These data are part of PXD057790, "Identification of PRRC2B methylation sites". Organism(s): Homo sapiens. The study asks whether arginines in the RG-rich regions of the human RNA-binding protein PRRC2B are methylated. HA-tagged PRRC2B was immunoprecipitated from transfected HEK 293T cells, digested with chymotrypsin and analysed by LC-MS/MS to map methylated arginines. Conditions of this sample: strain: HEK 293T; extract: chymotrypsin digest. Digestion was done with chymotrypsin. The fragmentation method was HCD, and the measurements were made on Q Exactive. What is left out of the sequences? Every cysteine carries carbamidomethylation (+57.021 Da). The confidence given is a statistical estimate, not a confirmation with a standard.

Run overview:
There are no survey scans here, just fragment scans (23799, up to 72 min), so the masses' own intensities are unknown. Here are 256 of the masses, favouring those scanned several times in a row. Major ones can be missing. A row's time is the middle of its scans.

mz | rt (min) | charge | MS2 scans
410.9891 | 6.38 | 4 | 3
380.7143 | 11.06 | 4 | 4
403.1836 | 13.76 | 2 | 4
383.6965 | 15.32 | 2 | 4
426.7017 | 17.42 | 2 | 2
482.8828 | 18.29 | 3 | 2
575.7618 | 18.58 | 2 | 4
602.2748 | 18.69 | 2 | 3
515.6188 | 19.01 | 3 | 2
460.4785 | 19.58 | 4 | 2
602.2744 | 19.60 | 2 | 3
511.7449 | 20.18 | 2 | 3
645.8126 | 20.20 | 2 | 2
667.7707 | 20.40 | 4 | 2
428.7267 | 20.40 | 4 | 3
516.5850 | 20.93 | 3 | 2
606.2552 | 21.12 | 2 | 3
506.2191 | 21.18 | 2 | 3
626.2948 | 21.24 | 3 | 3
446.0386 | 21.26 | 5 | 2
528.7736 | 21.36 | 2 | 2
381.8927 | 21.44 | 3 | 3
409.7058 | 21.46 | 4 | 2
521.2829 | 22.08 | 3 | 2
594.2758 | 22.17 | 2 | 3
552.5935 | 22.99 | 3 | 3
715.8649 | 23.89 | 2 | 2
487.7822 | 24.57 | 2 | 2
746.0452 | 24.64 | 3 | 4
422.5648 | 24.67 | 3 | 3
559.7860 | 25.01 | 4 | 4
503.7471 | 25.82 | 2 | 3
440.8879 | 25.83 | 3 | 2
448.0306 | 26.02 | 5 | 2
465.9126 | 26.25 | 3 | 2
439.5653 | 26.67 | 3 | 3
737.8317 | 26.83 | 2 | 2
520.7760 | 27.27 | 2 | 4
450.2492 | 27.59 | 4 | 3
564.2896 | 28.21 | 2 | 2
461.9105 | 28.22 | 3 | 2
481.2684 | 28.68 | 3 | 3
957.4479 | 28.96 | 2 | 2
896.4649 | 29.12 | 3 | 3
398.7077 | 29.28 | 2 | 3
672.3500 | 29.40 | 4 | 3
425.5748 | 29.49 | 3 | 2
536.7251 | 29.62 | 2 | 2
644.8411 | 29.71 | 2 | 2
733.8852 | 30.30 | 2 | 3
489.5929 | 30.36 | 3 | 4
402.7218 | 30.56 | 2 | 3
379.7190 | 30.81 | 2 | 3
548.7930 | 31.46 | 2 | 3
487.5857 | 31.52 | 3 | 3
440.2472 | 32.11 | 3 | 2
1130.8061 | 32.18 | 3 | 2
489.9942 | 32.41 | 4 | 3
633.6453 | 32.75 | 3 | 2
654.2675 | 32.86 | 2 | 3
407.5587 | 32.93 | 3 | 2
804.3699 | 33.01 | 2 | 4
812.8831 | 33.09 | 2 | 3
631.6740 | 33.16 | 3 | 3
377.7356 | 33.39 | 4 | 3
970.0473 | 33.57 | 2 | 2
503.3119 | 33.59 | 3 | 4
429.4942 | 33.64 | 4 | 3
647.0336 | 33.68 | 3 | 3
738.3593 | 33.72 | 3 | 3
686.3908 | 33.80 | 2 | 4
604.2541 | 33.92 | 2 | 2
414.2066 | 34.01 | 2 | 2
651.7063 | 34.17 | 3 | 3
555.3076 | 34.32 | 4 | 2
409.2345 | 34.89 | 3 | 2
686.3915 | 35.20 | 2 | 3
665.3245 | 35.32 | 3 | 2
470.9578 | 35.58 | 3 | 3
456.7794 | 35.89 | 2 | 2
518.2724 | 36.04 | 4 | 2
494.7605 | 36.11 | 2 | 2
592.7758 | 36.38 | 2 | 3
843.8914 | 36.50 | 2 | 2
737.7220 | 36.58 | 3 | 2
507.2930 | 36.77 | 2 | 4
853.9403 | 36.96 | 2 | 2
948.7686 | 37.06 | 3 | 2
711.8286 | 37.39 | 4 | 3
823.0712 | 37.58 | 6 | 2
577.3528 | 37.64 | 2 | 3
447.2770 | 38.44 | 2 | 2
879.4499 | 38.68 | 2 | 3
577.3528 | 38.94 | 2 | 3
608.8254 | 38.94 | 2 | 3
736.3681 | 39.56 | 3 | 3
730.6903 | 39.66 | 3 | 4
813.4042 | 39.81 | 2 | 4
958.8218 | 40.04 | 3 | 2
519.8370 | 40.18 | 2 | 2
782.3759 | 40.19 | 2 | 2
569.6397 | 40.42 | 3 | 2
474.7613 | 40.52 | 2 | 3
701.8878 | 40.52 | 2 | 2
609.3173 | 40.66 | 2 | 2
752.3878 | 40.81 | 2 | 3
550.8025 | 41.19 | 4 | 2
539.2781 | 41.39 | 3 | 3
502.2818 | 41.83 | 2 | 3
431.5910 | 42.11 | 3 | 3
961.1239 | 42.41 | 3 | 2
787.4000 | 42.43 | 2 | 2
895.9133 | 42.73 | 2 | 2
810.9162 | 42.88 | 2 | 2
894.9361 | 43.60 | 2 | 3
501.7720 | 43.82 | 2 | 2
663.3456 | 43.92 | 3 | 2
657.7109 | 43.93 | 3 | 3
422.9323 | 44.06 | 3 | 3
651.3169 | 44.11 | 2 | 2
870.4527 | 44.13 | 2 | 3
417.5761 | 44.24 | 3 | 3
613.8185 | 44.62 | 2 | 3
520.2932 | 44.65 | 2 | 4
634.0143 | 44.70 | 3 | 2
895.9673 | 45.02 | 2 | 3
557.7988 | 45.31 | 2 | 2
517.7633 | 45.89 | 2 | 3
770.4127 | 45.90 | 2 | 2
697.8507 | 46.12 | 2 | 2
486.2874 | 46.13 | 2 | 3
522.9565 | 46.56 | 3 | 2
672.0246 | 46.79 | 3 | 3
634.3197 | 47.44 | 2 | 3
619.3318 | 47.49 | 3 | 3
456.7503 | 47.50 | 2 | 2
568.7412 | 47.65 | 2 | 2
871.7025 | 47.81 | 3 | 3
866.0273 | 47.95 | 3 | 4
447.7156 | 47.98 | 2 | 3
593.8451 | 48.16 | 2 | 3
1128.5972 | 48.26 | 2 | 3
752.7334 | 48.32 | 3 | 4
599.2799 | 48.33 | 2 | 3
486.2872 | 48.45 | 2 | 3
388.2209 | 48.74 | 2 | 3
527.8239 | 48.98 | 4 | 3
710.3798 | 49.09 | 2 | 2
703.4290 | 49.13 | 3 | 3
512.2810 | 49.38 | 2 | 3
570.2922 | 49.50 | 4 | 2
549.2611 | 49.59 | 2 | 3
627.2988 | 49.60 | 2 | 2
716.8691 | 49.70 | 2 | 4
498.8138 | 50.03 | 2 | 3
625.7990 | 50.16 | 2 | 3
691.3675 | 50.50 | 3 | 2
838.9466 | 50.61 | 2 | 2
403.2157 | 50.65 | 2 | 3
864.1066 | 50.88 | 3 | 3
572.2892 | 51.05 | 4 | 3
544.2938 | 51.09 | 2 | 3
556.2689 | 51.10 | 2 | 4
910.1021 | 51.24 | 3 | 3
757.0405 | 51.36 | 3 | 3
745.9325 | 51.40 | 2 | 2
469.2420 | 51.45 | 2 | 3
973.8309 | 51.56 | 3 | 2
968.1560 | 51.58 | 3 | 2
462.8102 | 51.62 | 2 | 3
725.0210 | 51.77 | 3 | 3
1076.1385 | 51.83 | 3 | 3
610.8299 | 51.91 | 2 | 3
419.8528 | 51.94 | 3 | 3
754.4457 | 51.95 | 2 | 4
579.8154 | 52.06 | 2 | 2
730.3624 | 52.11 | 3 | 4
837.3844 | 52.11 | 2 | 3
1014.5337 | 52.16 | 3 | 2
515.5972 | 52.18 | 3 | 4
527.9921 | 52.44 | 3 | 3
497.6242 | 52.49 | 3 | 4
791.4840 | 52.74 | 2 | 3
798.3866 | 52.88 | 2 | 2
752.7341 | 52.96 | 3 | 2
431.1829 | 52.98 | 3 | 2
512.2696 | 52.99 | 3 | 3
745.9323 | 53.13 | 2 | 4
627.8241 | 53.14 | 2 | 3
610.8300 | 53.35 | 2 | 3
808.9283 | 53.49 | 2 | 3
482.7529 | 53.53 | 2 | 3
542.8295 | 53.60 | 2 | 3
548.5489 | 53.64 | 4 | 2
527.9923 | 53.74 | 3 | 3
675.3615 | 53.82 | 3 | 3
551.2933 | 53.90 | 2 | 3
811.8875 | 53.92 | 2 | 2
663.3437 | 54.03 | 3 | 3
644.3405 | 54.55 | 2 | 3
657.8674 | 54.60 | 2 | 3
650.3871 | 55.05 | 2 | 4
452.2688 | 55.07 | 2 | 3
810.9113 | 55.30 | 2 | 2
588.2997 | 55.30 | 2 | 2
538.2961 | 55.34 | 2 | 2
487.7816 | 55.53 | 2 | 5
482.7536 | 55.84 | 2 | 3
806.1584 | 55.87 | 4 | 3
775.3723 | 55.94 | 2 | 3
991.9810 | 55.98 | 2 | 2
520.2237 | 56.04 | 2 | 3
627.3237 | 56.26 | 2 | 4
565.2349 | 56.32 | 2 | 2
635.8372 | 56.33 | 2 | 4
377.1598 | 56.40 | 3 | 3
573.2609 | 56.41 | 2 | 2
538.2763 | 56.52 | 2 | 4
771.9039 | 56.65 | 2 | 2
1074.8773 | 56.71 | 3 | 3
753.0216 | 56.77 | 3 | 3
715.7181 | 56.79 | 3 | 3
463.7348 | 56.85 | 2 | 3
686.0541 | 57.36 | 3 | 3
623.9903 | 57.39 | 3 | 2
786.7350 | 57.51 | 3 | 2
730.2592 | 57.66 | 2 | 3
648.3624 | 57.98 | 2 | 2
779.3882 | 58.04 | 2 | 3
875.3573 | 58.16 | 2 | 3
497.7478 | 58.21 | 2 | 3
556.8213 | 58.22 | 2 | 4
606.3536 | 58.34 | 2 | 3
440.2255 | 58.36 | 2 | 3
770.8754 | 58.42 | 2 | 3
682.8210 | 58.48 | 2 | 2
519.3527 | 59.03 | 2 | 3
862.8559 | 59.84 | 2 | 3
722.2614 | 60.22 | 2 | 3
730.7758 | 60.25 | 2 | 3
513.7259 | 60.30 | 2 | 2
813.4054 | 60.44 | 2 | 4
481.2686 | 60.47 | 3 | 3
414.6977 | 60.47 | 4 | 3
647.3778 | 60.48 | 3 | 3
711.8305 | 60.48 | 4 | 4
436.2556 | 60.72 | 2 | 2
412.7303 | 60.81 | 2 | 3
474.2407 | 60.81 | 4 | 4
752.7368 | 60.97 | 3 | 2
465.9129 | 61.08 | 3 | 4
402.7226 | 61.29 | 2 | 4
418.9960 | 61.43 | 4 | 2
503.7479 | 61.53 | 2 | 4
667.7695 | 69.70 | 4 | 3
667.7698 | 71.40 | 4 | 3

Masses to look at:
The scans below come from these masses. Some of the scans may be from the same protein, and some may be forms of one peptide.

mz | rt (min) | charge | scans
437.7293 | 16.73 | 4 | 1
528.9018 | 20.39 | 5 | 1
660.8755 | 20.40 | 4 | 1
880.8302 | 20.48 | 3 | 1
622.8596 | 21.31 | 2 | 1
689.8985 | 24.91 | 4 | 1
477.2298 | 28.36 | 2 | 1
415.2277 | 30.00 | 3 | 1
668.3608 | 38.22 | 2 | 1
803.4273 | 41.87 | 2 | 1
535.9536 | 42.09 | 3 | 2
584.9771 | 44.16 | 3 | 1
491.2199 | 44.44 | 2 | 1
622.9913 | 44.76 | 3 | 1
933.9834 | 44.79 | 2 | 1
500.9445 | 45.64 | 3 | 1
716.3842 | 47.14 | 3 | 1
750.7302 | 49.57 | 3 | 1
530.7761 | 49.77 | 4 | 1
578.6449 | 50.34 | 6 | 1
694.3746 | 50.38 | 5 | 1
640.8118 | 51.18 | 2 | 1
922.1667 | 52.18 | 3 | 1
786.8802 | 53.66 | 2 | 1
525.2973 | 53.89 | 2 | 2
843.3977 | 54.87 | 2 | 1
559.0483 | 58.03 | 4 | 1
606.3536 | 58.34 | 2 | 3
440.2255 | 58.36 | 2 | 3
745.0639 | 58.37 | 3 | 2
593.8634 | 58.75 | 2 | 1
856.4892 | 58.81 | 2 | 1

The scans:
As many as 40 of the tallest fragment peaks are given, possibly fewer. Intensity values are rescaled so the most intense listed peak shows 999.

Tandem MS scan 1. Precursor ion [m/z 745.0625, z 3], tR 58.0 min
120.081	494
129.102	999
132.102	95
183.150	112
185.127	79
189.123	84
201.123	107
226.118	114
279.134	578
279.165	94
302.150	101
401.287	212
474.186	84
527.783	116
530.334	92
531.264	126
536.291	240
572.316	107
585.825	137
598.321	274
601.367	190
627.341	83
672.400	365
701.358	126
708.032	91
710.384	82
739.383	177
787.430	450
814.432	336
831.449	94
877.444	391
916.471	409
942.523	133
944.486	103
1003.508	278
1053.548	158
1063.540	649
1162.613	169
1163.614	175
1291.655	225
Matched peaks: {"1063.540": "y9", "120.081": "imm(F)", "787.430": "y7", "916.471": "y8", "672.400": "y6", "814.432": "b7", "1003.508": "y17 2+", "536.291": "b9 2+", "1291.655": "y11", "401.287": "y3", "601.367": "y5", "739.383": "precursor-NH3 3+", "1163.614": "y10 isotope", "1162.613": "y10", "1053.548": "b9-H2O", "585.825": "b10 2+", "942.523": "b8", "701.358": "b6", "527.783": "b9-NH3 2+", "201.123": "internal VT", "944.486": "y16-NH3 2+", "132.102": "y1", "831.449": "y14 2+", "530.334": "y4", "474.186": "internal TQDE", "710.384": "y12 2+"}
Peptide matches:
1. KVTQDELKEVFEDAAEIRL (confidence 99%)

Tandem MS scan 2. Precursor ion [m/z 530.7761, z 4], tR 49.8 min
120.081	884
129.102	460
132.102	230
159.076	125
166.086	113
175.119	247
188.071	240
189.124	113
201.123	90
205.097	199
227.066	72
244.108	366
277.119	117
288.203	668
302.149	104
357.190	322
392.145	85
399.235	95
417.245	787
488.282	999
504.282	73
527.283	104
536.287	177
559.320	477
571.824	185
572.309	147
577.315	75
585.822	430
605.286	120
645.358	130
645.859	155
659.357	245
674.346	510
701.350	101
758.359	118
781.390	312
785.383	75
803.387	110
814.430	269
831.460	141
Compared with scan 1, the neutral mass is about 113.09 Da lighter. The peaks in common include scan 1's b6, b7, b9 2+ and b10 2+. Shifted by that mass: that scan's y3 to 288.203 (y2 here), y4 to 417.245 (y3 here), y5 to 488.282 (y4 here), y6 to 559.320 (y5 here), y7 to 674.346 (y6 here).
Matched peaks: {"488.282": "y4", "120.081": "imm(F)", "417.245": "y3", "288.203": "y2", "674.346": "y6", "559.320": "y5", "585.822": "b10 2+", "781.390": "b13 2+", "814.430": "b7", "175.119": "y1", "659.357": "b11 2+", "536.287": "b9 2+", "572.309": "b5", "277.119": "internal FE", "803.387": "y7", "527.283": "b9-H2O 2+", "701.350": "b6", "399.235": "y3-H2O", "201.123": "internal VT", "392.145": "internal FED", "785.383": "y7-H2O", "504.282": "internal KEVF"}
Peptide matches:
1. KVTQDELKEVFEDAAEIR (confidence 99%)

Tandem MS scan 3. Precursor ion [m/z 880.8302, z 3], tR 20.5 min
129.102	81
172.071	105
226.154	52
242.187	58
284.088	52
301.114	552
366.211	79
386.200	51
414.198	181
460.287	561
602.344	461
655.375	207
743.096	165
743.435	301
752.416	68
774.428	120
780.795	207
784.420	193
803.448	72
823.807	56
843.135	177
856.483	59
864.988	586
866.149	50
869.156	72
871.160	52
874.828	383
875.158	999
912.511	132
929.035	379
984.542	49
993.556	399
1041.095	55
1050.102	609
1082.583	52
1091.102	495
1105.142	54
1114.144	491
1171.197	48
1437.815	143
Matched peaks: {"875.158": "precursor-NH3 3+", "1050.102": "y18 2+", "864.988": "y15 2+", "460.287": "y4", "301.114": "b3", "1091.102": "b19 2+", "1114.144": "y19 2+", "602.344": "y10 2+", "993.556": "y17 2+", "874.828": "precursor-H2O 3+", "929.035": "y16 2+", "655.375": "b6", "780.795": "y20 3+", "784.420": "b7", "414.198": "b4", "1437.815": "b13", "912.511": "b8", "172.071": "b2", "366.211": "y6 2+", "752.416": "y13 2+", "856.483": "y15-NH3 2+", "242.187": "internal IK", "823.807": "y21 3+", "1041.095": "y18-H2O 2+", "1105.142": "y19-H2O 2+", "1082.583": "b19-NH3 2+", "284.088": "b3-NH3", "226.154": "internal KP", "386.200": "a4"}
Peptide matches:
1. GNEIKLEKPKGKDSKKERDARTL (confidence 99%)

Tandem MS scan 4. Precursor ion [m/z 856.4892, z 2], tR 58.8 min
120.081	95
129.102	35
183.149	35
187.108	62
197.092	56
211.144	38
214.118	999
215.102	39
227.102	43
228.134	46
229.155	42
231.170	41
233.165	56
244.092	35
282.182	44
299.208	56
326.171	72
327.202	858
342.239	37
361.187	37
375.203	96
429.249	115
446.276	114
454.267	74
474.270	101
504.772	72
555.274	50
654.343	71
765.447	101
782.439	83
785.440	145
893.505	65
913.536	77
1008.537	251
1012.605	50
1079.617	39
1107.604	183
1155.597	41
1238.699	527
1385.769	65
Matched peaks: {"214.118": "b2", "327.202": "b3", "785.440": "y7", "446.276": "a4", "474.270": "b4", "375.203": "internal NLF", "120.081": "imm(F)", "913.536": "y8", "454.267": "internal PEVK", "326.171": "internal PEV", "654.343": "internal PTIQDV", "1385.769": "y12", "187.108": "internal DV-CO", "299.208": "a3", "197.092": "b2-NH3", "1012.605": "y9", "555.274": "internal PTIQD", "228.134": "internal NL", "227.102": "internal PE", "231.170": "y2", "215.102": "internal DV", "244.092": "internal QD"}
Peptide matches:
1. VNLFPEVKPTIQDVL (confidence 99%)

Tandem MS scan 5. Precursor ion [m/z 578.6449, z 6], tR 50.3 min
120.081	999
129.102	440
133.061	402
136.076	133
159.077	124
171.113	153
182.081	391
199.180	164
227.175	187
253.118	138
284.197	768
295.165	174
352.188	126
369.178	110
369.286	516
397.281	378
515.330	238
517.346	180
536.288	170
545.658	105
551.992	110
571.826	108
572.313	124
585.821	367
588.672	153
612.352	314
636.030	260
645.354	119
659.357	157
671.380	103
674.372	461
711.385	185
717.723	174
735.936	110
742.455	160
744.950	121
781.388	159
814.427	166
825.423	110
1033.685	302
Relative to scan 1, this peptide measures about 1233.66 Da heavier. Recurring here: that scan's b7, b9 2+ and b10 2+.
Matched peaks: {"120.081": "imm(F)", "674.372": "y19 3+", "182.081": "y1", "585.821": "b10 2+", "612.352": "y17 3+", "636.030": "y18 3+", "536.288": "b9 2+", "814.427": "b7", "781.388": "b13 2+", "659.357": "b11 2+", "171.113": "internal GI", "588.672": "y16 3+", "253.118": "y2", "136.076": "imm(Y)", "545.658": "y15 3+"}
Peptide matches:
1. KVTQDELKEVFEDAAEIRLVSKDGKSKGIAY (confidence 90%)

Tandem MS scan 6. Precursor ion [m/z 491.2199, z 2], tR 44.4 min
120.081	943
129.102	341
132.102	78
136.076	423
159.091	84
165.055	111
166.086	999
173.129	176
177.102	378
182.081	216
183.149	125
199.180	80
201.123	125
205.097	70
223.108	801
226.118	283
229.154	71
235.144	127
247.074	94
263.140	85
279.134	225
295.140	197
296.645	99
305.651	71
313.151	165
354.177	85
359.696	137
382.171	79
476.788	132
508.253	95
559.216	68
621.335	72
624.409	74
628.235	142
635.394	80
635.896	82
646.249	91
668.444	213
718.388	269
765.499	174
Matched peaks: {"166.086": "y1", "120.081": "imm(F)", "223.108": "y2", "295.140": "internal SPQ-H2O", "313.151": "internal SPQ", "628.235": "b6-H2O", "247.074": "b2", "646.249": "b6", "205.097": "y2-H2O", "559.216": "b5"}
Peptide matches:
1. MDSPQSIGF (confidence 99%)

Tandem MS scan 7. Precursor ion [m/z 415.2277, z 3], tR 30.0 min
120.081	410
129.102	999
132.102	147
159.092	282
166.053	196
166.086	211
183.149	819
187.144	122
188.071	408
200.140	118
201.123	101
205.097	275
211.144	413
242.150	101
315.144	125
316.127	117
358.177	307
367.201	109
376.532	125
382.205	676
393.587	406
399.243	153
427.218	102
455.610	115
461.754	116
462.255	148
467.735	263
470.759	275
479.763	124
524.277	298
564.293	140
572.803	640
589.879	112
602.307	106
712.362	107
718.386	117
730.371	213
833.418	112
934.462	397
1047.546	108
Matched peaks: {"382.205": "y9 3+", "572.803": "y9 2+", "934.462": "y7", "524.277": "y8 2+", "159.092": "imm(W)", "205.097": "y1", "467.735": "y7 2+", "564.293": "y9-NH3 2+", "315.144": "y2-H2O", "718.386": "y5", "316.127": "y2-NH3", "833.418": "y6", "1047.546": "y8", "427.218": "internal PLTD"}
Peptide matches:
1. VPLTDKEKQW (confidence 99%)

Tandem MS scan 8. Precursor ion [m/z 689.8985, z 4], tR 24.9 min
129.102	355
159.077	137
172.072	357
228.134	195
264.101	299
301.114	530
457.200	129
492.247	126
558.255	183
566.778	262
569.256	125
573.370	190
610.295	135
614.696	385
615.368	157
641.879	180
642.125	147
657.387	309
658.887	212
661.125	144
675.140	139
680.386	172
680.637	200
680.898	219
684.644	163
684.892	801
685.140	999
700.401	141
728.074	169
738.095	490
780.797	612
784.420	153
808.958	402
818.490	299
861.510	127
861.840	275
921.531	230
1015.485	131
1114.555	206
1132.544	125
Matched peaks: {"685.140": "precursor-NH3 4+ isotope", "684.892": "precursor-NH3 4+", "780.797": "y20 3+", "301.114": "b3", "738.095": "y19 3+", "808.958": "y14 2+", "614.696": "y16 3+", "172.072": "b2", "657.387": "y17 3+", "818.490": "y21 3+", "861.840": "y22 3+ isotope", "921.531": "y16 2+", "658.887": "y11 2+", "573.370": "y5", "684.644": "precursor-H2O 4+", "615.368": "y10 2+", "784.420": "b7", "700.401": "y18 3+", "861.510": "y22 3+"}
Peptide matches:
1. GNEIKLEKPKGKDSKKERDARTLL at M+3 (confidence 90%)

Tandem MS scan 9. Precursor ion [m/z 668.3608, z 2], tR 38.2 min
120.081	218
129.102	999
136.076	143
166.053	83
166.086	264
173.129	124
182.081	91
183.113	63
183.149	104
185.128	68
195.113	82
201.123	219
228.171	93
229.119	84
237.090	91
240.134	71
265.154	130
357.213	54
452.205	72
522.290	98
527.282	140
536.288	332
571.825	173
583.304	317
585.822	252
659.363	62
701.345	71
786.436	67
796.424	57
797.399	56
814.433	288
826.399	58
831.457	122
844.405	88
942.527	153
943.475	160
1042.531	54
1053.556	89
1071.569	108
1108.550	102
Relative to scan 2, the neutral mass is about 784.37 Da lighter. Recurring here: scan 2's b6, b7, b9 2+ and b10 2+.
Matched peaks: {"536.288": "b9 2+", "814.433": "b7", "166.086": "y1", "585.822": "b10 2+", "201.123": "internal VT", "120.081": "imm(F)", "942.527": "b8", "527.282": "b9-H2O 2+", "265.154": "y2", "173.129": "internal VT-CO", "1071.569": "b9", "1108.550": "y9", "522.290": "y4", "228.171": "b2", "1053.556": "b9-H2O", "229.119": "internal EV", "701.345": "b6", "786.436": "a7", "183.113": "internal VT-H2O", "796.424": "b7-H2O", "797.399": "b7-NH3", "357.213": "internal KEV"}
Peptide matches:
1. KVTQDELKEVF (confidence 99%)

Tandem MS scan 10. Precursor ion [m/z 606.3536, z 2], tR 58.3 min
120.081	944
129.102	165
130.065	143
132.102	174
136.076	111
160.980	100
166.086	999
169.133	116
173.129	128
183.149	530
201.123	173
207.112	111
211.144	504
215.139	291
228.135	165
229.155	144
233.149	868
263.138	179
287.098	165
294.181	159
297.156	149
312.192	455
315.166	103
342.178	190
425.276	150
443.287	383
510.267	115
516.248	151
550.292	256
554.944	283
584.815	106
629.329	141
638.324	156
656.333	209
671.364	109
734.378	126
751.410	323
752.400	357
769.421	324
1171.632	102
Matched peaks: {"233.149": "y2", "312.192": "internal PIT", "443.287": "y4", "752.400": "b7-NH3", "769.421": "b7", "751.410": "b7-H2O", "215.139": "y2-H2O", "656.333": "b6", "342.178": "b3", "132.102": "y1", "294.181": "internal PIT-H2O", "638.324": "b6-H2O", "425.276": "y4-H2O", "297.156": "internal SVQ-H2O", "510.267": "b5-H2O", "315.166": "internal SVQ"}
Peptide matches:
1. QNVSVQLPITL (confidence 99%)

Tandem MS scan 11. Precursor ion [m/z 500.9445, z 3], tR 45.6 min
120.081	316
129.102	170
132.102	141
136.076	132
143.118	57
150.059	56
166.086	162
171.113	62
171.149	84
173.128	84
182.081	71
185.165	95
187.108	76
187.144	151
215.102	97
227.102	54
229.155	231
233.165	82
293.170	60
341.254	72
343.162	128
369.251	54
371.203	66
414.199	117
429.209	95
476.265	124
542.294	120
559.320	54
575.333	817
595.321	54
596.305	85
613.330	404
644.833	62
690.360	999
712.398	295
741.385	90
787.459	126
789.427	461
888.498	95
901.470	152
Matched peaks: {"690.360": "y6", "575.333": "y5", "789.427": "y7", "613.330": "b6", "712.398": "b7", "343.162": "internal NDL", "476.265": "y4", "542.294": "b5", "414.199": "internal NDLA", "215.102": "internal VD", "429.209": "b4", "888.498": "y8", "596.305": "b6-NH3", "187.108": "internal VD-CO", "371.203": "internal DVR", "171.113": "internal AV", "143.118": "internal AV-CO", "150.059": "y1", "595.321": "b6-H2O"}
Peptide matches:
1. AKNDLAVVDVRIGM (confidence 99%)

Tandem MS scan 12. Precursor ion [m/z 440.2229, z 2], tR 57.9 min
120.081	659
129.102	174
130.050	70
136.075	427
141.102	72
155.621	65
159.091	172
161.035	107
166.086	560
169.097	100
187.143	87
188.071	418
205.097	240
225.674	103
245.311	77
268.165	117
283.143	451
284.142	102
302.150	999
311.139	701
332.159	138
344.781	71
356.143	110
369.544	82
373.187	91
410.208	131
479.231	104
Matched peaks: {"302.150": "y2", "311.139": "b2", "120.081": "imm(F)", "283.143": "a2", "136.075": "imm(Y)", "205.097": "y1", "159.091": "imm(W)", "410.208": "b3", "268.165": "internal VPA", "169.097": "internal PA", "373.187": "y3", "141.102": "internal PA-CO"}
Peptide matches:
1. YFVPAPW (confidence 98%)

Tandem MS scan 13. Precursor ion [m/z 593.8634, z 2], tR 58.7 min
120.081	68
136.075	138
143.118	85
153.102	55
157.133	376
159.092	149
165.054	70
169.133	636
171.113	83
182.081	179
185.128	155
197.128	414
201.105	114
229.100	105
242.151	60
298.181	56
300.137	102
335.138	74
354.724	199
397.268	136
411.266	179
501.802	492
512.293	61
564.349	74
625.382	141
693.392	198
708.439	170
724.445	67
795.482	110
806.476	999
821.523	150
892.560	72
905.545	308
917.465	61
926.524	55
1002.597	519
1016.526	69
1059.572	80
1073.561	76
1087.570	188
Matched peaks: {"806.476": "y6", "169.133": "internal PV-CO", "1002.597": "y8", "501.802": "y8 2+", "197.128": "internal PV", "157.133": "a2", "905.545": "y7", "693.392": "y5", "182.081": "y1", "708.439": "internal PVLERL", "185.128": "b2", "136.075": "imm(Y)", "564.349": "y4", "892.560": "b8"}
Peptide matches:
1. ALPVLERLIY (confidence 99%)

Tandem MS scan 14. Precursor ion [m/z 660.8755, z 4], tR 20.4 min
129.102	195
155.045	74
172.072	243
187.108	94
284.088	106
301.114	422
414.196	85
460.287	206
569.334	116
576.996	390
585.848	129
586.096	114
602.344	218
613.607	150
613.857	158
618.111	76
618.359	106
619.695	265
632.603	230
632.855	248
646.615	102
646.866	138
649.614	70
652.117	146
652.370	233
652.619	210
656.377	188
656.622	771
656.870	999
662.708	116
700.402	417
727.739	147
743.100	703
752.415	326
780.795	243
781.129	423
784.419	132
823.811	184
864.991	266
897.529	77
Same neutral mass as scan 3, at another charge and at about the same time. Shared peaks include scan 3's b4, b7, y4, y10 2+, y13 2+, y15 2+, y20 3+ and y21 3+.
Matched peaks: {"656.870": "precursor-NH3 4+ isotope", "656.622": "precursor-NH3 4+", "743.100": "y19 3+", "781.129": "y20 3+ isotope", "301.114": "b3", "700.402": "y18 3+", "576.996": "y15 3+", "752.415": "y13 2+", "864.991": "y15 2+", "619.695": "y16 3+", "780.795": "y20 3+", "172.072": "b2", "602.344": "y10 2+", "460.287": "y4", "656.377": "precursor-H2O 4+", "823.811": "y21 3+", "727.739": "b19 3+", "646.866": "y22 4+ isotope", "784.419": "b7", "585.848": "y20 4+", "569.334": "b10 2+", "662.708": "y17 3+", "586.096": "y20 4+ isotope", "284.088": "b3-NH3", "618.359": "y21 4+ isotope", "646.615": "y22 4+", "414.196": "b4", "618.111": "y21 4+", "155.045": "b2-NH3"}
Peptide matches:
1. GNEIKLEKPKGKDSKKERDARTL (confidence 90%)

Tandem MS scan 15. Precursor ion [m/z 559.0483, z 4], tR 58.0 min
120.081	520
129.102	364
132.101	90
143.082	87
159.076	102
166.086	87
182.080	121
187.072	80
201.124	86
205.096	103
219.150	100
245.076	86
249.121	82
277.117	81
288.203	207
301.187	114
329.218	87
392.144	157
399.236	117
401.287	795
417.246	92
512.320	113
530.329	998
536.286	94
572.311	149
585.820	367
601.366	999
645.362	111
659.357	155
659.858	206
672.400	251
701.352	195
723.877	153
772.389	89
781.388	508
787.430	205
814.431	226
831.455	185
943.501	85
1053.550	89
Same neutral mass as scan 1, in a different charge state and at about the same time. Recurring here: scan 1's b9 2+, b10 2+, y1, y3, y4, y5, y6 and y7.
Matched peaks: {"601.366": "y5", "530.329": "y4", "401.287": "y3", "120.081": "imm(F)", "781.388": "b13 2+", "585.820": "b10 2+", "672.400": "y6", "814.431": "b7", "288.203": "y2", "659.858": "b11 2+ isotope", "787.430": "y7", "701.352": "b6", "392.144": "internal FED", "659.357": "b11 2+", "723.877": "b12 2+", "572.311": "b5", "399.236": "internal EIR", "301.187": "y5 2+", "512.320": "y4-H2O", "159.076": "internal DA-CO", "536.286": "b9 2+", "132.101": "y1", "772.389": "b13-H2O 2+", "1053.550": "b9-H2O", "143.082": "internal AA", "329.218": "b3", "245.076": "internal DE", "201.124": "internal VT", "249.121": "internal FE-CO", "277.117": "internal FE", "187.072": "internal DA"}
Peptide matches:
1. KVTQDELKEVFEDAAEIRL (confidence 99%)

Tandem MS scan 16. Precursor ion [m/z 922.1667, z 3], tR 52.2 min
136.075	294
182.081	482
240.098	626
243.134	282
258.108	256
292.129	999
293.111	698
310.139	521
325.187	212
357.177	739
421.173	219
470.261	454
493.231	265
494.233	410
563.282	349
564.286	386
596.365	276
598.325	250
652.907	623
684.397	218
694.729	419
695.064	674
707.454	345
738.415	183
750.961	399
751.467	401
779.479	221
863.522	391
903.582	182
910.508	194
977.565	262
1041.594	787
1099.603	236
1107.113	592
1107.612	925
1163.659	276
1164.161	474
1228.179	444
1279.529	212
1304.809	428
Matched peaks: {"292.129": "y2-H2O", "1107.612": "b22 2+ isotope", "1041.594": "b21 2+", "357.177": "b3", "293.111": "y2-NH3", "240.098": "internal EQ-H2O", "652.907": "b12 2+", "1107.113": "b22 2+", "310.139": "y2", "182.081": "y1", "1164.161": "b23 2+ isotope", "470.261": "b4", "1228.179": "b24 2+", "1304.809": "b12", "751.467": "b14 2+ isotope", "750.961": "b14 2+", "863.522": "b17 2+", "136.075": "imm(Y)", "243.134": "internal LE", "1163.659": "b23 2+", "596.365": "b11 2+", "977.565": "b20 2+", "258.108": "internal EQ", "779.479": "b15 2+", "421.173": "y3-H2O", "325.187": "internal VGPA"}
Peptide matches:
1. IDQLKPGGRLILPVGPAGGNQMLEQY (confidence 99%)

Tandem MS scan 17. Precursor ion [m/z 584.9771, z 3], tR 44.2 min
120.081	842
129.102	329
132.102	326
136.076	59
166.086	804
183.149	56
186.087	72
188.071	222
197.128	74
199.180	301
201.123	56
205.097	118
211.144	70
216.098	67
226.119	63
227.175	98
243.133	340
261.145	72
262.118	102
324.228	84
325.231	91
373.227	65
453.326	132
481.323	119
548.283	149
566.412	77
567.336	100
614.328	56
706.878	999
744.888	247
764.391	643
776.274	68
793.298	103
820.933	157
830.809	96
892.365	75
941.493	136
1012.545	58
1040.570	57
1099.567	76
Matched peaks: {"120.081": "imm(F)", "166.086": "y1", "744.888": "b14 2+", "548.283": "b5", "262.118": "b2", "1099.567": "b10-NH3"}
Peptide matches:
1. FNKSAPELKTGISDVF (confidence 90%)

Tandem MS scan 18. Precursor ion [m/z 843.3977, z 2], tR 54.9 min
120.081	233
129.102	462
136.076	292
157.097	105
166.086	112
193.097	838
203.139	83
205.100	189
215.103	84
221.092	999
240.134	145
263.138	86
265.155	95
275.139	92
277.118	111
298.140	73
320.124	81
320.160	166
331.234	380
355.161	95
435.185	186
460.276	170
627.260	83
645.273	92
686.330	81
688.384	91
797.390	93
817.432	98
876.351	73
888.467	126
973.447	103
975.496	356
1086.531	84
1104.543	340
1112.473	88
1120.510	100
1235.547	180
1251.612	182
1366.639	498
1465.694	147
Matched peaks: {"221.092": "b2", "193.097": "a2", "1366.639": "y12", "331.234": "y3", "975.496": "y9", "1104.543": "y10", "136.076": "imm(Y)", "120.081": "imm(F)", "435.185": "b4", "1251.612": "y11", "460.276": "y4", "320.160": "b3", "1465.694": "y13", "888.467": "y8", "277.118": "internal FE", "817.432": "y7", "688.384": "y6", "263.138": "internal YV", "1086.531": "y10-H2O", "215.103": "internal VD", "203.139": "y2"}
Peptide matches:
1. GYVDFESAEDLEKAL (confidence 99%)

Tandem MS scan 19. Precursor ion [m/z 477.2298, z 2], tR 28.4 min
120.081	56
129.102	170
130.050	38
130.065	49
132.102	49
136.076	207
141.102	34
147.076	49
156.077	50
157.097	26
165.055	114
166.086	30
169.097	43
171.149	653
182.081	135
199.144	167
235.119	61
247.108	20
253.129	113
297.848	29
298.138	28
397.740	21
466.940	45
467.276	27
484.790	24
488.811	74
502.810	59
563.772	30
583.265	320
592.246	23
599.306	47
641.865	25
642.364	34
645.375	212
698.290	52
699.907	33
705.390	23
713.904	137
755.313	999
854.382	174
Matched peaks: {"755.313": "y7", "171.149": "a2", "583.265": "y5", "136.076": "imm(Y)", "854.382": "y8", "129.102": "internal VG-CO", "199.144": "b2", "182.081": "y1", "698.290": "y6", "157.097": "internal VG"}
Peptide matches:
1. VVGDGRMGY (confidence 99%)

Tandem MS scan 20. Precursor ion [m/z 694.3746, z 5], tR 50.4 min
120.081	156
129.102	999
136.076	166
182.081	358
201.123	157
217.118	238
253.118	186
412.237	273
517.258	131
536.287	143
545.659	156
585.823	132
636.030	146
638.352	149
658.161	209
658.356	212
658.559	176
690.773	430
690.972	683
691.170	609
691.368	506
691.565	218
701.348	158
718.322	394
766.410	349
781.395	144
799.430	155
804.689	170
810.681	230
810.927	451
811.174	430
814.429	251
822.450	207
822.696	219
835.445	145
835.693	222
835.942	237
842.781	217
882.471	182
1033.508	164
Matched peaks: {"690.972": "precursor-NH3 5+ isotope", "691.170": "precursor-NH3 5+ 2nd isotope", "691.368": "precursor-NH3 5+ 3rd isotope", "690.773": "precursor-NH3 5+", "182.081": "y1", "766.410": "y21 3+", "412.237": "y8 2+", "814.429": "b7", "253.118": "y2", "136.076": "imm(Y)", "701.348": "b6", "545.659": "y15 3+", "120.081": "imm(F)", "799.430": "y22 3+", "638.352": "y6", "636.030": "y18 3+", "781.395": "b13 2+", "536.287": "b9 2+", "585.823": "b10 2+"}
Peptide matches:
1. KVTQDELKEVFEDAAEIRLVSKDGKSKGIAY at M+1 (confidence 90%)

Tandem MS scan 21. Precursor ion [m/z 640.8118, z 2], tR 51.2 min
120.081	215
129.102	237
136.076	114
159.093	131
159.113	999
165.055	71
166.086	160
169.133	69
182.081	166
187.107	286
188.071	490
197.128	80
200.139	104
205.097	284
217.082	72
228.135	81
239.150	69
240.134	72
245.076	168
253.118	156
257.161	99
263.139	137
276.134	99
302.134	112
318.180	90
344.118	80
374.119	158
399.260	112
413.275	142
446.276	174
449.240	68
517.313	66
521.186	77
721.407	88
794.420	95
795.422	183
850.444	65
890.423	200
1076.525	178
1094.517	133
Matched peaks: {"159.113": "a2", "187.107": "b2", "205.097": "y1", "120.081": "imm(F)", "1076.525": "b9", "446.276": "y3", "245.076": "internal DE", "374.119": "internal DEE", "1094.517": "y8", "159.093": "imm(W)", "302.134": "b3", "276.134": "internal FQ", "257.161": "internal QK", "318.180": "y2", "721.407": "y5", "521.186": "internal DEEF", "217.082": "internal DE-CO", "517.313": "internal FQKL", "850.444": "y6"}
Peptide matches:
1. SVDEEFQKLW (confidence 99%)

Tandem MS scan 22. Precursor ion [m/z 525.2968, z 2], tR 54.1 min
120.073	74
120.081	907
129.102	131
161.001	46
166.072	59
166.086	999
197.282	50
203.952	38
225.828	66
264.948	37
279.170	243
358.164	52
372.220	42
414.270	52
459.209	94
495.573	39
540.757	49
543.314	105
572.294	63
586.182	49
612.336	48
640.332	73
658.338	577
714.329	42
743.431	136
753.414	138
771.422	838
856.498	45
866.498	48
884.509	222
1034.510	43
Matched peaks: {"166.086": "y1", "120.081": "imm(F)", "771.422": "b7", "658.338": "b6", "279.170": "y2", "884.509": "b8", "753.414": "b7-H2O", "743.431": "a7", "543.314": "b5", "459.209": "internal TIED", "640.332": "b6-H2O", "414.270": "b4", "866.498": "b8-H2O"}
Peptide matches:
1. KATIEDILF (confidence 98%)

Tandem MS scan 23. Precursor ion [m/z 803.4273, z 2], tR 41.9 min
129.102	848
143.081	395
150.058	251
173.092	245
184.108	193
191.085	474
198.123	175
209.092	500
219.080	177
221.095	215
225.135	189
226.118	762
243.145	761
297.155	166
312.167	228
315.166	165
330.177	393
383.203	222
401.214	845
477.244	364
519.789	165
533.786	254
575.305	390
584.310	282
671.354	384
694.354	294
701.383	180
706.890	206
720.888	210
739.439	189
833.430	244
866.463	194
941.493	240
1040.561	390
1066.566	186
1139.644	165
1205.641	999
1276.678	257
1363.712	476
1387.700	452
Matched peaks: {"1205.641": "y11", "401.214": "b4", "226.118": "b2-NH3", "243.145": "b2", "1363.712": "y13", "330.177": "b3", "671.354": "b13 2+", "1276.678": "y12", "312.167": "b3-H2O", "383.203": "b4-H2O", "720.888": "b14 2+", "866.463": "y8", "225.135": "b2-H2O", "1139.644": "b11"}
Peptide matches:
1. NKSAPELKTGISDVF (confidence 99%)

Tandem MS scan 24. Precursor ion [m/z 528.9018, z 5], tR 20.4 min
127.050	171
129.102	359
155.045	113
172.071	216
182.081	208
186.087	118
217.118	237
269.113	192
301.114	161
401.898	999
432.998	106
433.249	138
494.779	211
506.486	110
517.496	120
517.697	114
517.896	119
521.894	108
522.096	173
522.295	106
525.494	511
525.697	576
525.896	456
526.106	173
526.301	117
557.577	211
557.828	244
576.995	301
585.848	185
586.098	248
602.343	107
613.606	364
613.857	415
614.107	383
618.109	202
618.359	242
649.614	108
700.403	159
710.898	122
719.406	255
The same neutral mass as scan 14, in a different charge state and at about the same time. The peaks in common include scan 14's b2, b3, y10 2+, y15 3+ and y18 3+.
Matched peaks: {"401.898": "y10 3+", "525.697": "precursor-NH3 5+ isotope", "525.494": "precursor-NH3 5+", "525.896": "precursor-NH3 5+ 2nd isotope", "576.995": "y15 3+", "719.406": "b13 2+", "172.071": "b2", "494.779": "y8 2+", "301.114": "b3", "700.403": "y18 3+", "710.898": "b13-NH3 2+", "517.496": "y22 5+", "517.896": "y22 5+ 2nd isotope", "526.301": "internal PKGKD", "517.697": "y22 5+ isotope", "155.045": "b2-NH3", "602.343": "y10 2+"}
Peptide matches:
1. GNEIKLEKPKGKDSKKERDARTL (confidence 90%)

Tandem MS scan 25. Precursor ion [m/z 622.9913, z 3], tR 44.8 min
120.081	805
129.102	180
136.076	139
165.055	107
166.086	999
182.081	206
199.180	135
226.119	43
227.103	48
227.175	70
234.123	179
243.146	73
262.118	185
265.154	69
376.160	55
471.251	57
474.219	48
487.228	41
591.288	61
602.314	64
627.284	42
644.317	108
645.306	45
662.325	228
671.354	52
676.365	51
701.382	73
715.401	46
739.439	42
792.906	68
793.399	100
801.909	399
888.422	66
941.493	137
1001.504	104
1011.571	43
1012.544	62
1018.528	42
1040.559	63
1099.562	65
Compared with scan 17, the neutral mass is about 114.04 Da heavier. Recurring here: that scan's y1. Moved by the same mass, divided by the ion's charge: that scan's b2 to 376.160 (b3 here), b5 to 662.325 (b6 here), b14 2+ to 801.909 (b15 2+ here).
Matched peaks: {"166.086": "y1", "120.081": "imm(F)", "801.909": "b15 2+", "662.325": "b6", "262.118": "b2", "234.123": "a2", "644.317": "b6-H2O", "1001.504": "b9", "793.399": "b15-NH3 2+", "243.146": "internal NK", "265.154": "y2", "792.906": "b15-H2O 2+", "888.422": "b8", "591.288": "b5", "376.160": "b3", "227.103": "internal PE", "487.228": "b4-NH3"}
Peptide matches:
1. NFNKSAPELKTGISDVF (confidence 99%)

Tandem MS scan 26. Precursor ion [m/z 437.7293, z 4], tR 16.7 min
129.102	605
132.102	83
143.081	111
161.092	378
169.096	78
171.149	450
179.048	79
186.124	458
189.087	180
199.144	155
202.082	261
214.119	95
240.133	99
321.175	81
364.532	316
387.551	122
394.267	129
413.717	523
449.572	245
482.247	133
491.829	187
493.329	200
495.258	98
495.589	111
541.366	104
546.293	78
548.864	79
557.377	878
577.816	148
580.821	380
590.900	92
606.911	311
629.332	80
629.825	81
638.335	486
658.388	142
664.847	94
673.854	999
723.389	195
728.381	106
Matched peaks: {"673.854": "y12 2+", "638.335": "y11 2+", "580.821": "y10 2+", "161.092": "y3 2+", "449.572": "y12 3+", "723.389": "y13 2+", "189.087": "b2", "387.551": "y10 3+", "664.847": "y12-H2O 2+", "629.825": "y11-NH3 2+", "321.175": "y3", "629.332": "y11-H2O 2+"}
Peptide matches:
1. TSNVADSPRNKKEKSS (confidence 90%)

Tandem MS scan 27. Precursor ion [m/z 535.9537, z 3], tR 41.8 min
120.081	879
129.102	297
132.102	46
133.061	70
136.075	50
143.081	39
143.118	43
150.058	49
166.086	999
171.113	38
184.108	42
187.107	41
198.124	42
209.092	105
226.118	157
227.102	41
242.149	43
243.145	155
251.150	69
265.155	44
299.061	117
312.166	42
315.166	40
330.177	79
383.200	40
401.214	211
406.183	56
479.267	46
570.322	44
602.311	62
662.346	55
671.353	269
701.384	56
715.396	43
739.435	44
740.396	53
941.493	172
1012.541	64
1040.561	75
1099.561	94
The same neutral mass as scan 23, at another charge and at about the same time. Recurring here: that scan's b2, b3, b4 and b13 2+.
Matched peaks: {"166.086": "y1", "120.081": "imm(F)", "671.353": "b13 2+", "401.214": "b4", "226.118": "b2-NH3", "243.145": "b2", "209.092": "internal PE-H2O", "330.177": "b3", "662.346": "b13-H2O 2+", "740.396": "b7", "570.322": "b11 2+", "265.155": "y2", "143.118": "internal GI-CO", "312.166": "b3-H2O", "227.102": "internal PE", "383.200": "b4-H2O", "171.113": "internal GI"}
Peptide matches:
1. NKSAPELKTGISDVF (confidence 99%)

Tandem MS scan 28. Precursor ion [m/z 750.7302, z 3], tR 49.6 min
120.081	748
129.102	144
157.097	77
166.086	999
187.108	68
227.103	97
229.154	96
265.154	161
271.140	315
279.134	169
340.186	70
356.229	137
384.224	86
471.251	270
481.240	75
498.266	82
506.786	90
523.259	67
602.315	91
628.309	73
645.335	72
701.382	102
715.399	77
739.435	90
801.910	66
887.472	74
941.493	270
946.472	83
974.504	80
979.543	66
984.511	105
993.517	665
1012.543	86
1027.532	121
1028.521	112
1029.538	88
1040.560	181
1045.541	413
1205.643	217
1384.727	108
Compared with scan 25, this peptide measures about 383.22 Da heavier. The peaks in common include scan 25's y1 and y2. Shifted by that mass, divided by the ion's charge: that scan's b2 to 645.335 (b6 here), b5 to 974.504 (b9 here), b6 to 1045.541 (b10 here), b9 to 1384.727 (b13 here), b15 2+ to 993.517 (b19 2+ here).
Matched peaks: {"166.086": "y1", "120.081": "imm(F)", "993.517": "b19 2+", "1045.541": "b10", "271.140": "b3", "1205.643": "y11", "265.154": "y2", "129.102": "a2", "356.229": "a4", "1027.532": "b10-H2O", "1028.521": "b10-NH3", "1384.727": "b13", "984.511": "b19-H2O 2+", "227.103": "internal PE", "384.224": "b4", "498.266": "b5", "974.504": "b9", "157.097": "b2", "481.240": "b5-NH3", "887.472": "b8", "628.309": "b6-NH3", "645.335": "b6", "340.186": "internal PEL", "979.543": "y9"}
Peptide matches:
1. VGNLNFNKSAPELKTGISDVF (confidence 99%)

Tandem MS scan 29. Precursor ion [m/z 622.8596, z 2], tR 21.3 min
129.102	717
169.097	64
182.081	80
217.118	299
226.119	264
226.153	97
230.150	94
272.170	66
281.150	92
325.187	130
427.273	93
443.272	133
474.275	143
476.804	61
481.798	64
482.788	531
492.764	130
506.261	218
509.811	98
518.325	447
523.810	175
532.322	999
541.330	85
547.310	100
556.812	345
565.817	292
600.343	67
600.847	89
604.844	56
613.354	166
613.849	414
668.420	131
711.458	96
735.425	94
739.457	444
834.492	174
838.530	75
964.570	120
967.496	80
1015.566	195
Matched peaks: {"532.322": "b10 2+", "482.788": "b9 2+", "739.457": "b7", "613.849": "precursor-H2O 2+", "226.119": "internal PQ", "506.261": "y4", "1015.566": "y9", "523.810": "b10-NH3 2+", "474.275": "b9-NH3 2+", "443.272": "b4", "668.420": "b6", "325.187": "internal PQV", "964.570": "b9", "226.153": "internal PK", "711.458": "a7", "230.150": "b2", "281.150": "y2", "182.081": "y1", "169.097": "internal AP"}
Peptide matches:
1. TKGRPKAPQVY (confidence 99%)

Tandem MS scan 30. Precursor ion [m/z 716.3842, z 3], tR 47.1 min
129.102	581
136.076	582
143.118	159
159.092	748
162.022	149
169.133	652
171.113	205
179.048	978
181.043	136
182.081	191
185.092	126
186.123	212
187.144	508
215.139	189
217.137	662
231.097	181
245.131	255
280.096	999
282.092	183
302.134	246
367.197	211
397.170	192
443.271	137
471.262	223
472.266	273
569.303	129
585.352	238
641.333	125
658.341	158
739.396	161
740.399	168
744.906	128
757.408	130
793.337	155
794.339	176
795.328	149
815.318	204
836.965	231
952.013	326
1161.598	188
Matched peaks: {"217.137": "a2", "136.076": "imm(Y)", "952.013": "y17 2+", "245.131": "b2", "302.134": "internal TEA", "836.965": "y15 2+", "367.197": "y3", "182.081": "y1", "740.399": "b7-H2O", "744.906": "y13 2+", "641.333": "b6-H2O"}
Peptide matches:
1. LMTEALVNNPKIEVIDGKY (confidence 90%)

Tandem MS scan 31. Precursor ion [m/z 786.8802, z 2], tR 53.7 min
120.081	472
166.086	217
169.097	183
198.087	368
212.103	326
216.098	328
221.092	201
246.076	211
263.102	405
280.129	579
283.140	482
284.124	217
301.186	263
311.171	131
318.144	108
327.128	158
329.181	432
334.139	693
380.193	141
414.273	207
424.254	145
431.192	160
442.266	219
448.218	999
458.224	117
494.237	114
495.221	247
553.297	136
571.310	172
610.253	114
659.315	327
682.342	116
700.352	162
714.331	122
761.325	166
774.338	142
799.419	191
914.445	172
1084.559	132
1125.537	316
Matched peaks: {"448.218": "y4", "334.139": "y3-NH3", "280.129": "y2", "283.140": "internal NPA", "120.081": "imm(F)", "329.181": "b4", "263.102": "y2-NH3", "198.087": "b3-H2O", "216.098": "b3", "659.315": "y6", "212.103": "internal PN", "1125.537": "b11", "301.186": "a4", "442.266": "b5", "166.086": "y1", "414.273": "a5", "799.419": "b8", "169.097": "internal PA", "571.310": "b6", "914.445": "b9", "700.352": "b7", "431.192": "y4-NH3", "327.128": "internal DPN", "424.254": "b5-H2O", "774.338": "y7", "380.193": "internal PNPA", "553.297": "b6-H2O", "311.171": "b4-H2O", "682.342": "b7-H2O", "494.237": "internal PNPAN"}
Peptide matches:
1. GSALLEEVDPNPANF (confidence 99%)

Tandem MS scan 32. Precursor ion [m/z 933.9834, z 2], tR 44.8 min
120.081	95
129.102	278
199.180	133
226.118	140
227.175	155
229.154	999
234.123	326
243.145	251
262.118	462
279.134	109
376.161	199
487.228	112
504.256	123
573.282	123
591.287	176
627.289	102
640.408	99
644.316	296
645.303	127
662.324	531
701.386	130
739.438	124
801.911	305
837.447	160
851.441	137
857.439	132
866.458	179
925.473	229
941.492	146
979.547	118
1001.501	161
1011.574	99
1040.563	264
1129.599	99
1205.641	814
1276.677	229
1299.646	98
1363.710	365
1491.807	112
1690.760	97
Same neutral mass as scan 25, at another charge and at about the same time. Recurring here: scan 25's b2, b3, b5, b6, b9 and b15 2+.
Matched peaks: {"1205.641": "y11", "662.324": "b6", "262.118": "b2", "1363.710": "y13", "234.123": "a2", "801.911": "b15 2+", "644.316": "b6-H2O", "243.145": "internal NK", "1276.677": "y12", "925.473": "precursor-NH3 2+", "376.161": "b3", "866.458": "y8", "591.287": "b5", "1001.501": "b9", "851.441": "b16 2+", "645.303": "b6-NH3", "573.282": "b5-H2O", "504.256": "b4", "979.547": "y9", "487.228": "b4-NH3", "1491.807": "y14", "1129.599": "b10", "120.081": "imm(F)"}
Peptide matches:
1. NFNKSAPELKTGISDVF (confidence 99%)

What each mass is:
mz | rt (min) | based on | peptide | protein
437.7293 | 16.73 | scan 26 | TSNVADSPRNKKEKSS | TRAM1
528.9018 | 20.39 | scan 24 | GNEIKLEKPKGKDSKKERDARTL | NCL
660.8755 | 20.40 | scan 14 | GNEIKLEKPKGKDSKKERDARTL | NCL
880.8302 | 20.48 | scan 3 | GNEIKLEKPKGKDSKKERDARTL | NCL
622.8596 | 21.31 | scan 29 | TKGRPKAPQVY | -
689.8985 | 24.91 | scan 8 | GNEIKLEKPKGKDSKKERDARTLL at M+3 | NCL
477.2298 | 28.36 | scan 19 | VVGDGRMGY | PCMT1
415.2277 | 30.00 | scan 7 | VPLTDKEKQW | PCMT1
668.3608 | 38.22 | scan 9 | KVTQDELKEVF | NCL
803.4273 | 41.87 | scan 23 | NKSAPELKTGISDVF | NCL
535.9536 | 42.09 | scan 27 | NKSAPELKTGISDVF | NCL
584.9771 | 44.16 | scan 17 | FNKSAPELKTGISDVF | NCL
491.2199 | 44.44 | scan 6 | MDSPQSIGF | PCMT1
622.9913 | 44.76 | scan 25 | NFNKSAPELKTGISDVF | NCL
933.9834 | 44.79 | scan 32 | NFNKSAPELKTGISDVF | NCL
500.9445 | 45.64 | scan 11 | AKNDLAVVDVRIGM | NCL
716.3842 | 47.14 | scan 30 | LMTEALVNNPKIEVIDGKY | GTF2E2
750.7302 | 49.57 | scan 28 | VGNLNFNKSAPELKTGISDVF | NCL
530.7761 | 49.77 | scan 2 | KVTQDELKEVFEDAAEIR | NCL
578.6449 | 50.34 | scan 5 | KVTQDELKEVFEDAAEIRLVSKDGKSKGIAY | NCL
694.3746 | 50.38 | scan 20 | KVTQDELKEVFEDAAEIRLVSKDGKSKGIAY at M+1 | NCL
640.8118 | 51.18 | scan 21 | SVDEEFQKLW | GTF2E2
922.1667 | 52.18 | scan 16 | IDQLKPGGRLILPVGPAGGNQMLEQY | PCMT1
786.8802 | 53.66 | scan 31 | GSALLEEVDPNPANF | AP2A2
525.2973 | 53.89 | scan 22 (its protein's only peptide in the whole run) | KATIEDILF | GTF2H2C (or a close relative) (rests on one peptide)
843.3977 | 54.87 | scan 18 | GYVDFESAEDLEKAL | NCL
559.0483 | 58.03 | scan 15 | KVTQDELKEVFEDAAEIRL | NCL
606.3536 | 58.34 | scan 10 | QNVSVQLPITL | AP2A2
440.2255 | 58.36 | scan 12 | YFVPAPW | AP2A2 (or a close relative)
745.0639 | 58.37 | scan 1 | KVTQDELKEVFEDAAEIRL | NCL
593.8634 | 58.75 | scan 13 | ALPVLERLIY | DDX27
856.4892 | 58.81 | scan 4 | VNLFPEVKPTIQDVL | AP2A2

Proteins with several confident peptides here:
- Scans 1, 2, 3, 5, 8, 9, 11, 14, 15, 17, 18, 20, 23, 24, 25, 27, 28 and 32: 12 peptides of Nucleolin (NCL, P19338). These scans cover residues 311-345, 350-364, 373-396 and 403-433 of its 710 residues.
- Scans 4, 10, 12 and 31: 4 peptides of AP-2 complex subunit alpha-2 (AP2A2, O94973). These scans cover residues 250-256, 548-562, 813-823 and 874-888 of its 939 residues. 1 of the peptides could also come from a close relative.
- Scans 6, 7, 16 and 19: 4 peptides of Protein-L-isoaspartate(D-aspartate) O-methyltransferase (PCMT1, P22061). These scans cover residues 47-55, 139-147, 170-195 and 214-223 of its 227 residues.
- Scans 21 and 30: 2 peptides of Transcription initiation factor IIE subunit beta (GTF2E2, P29084). These scans cover residues 119-137 and 211-220 of its 291 residues.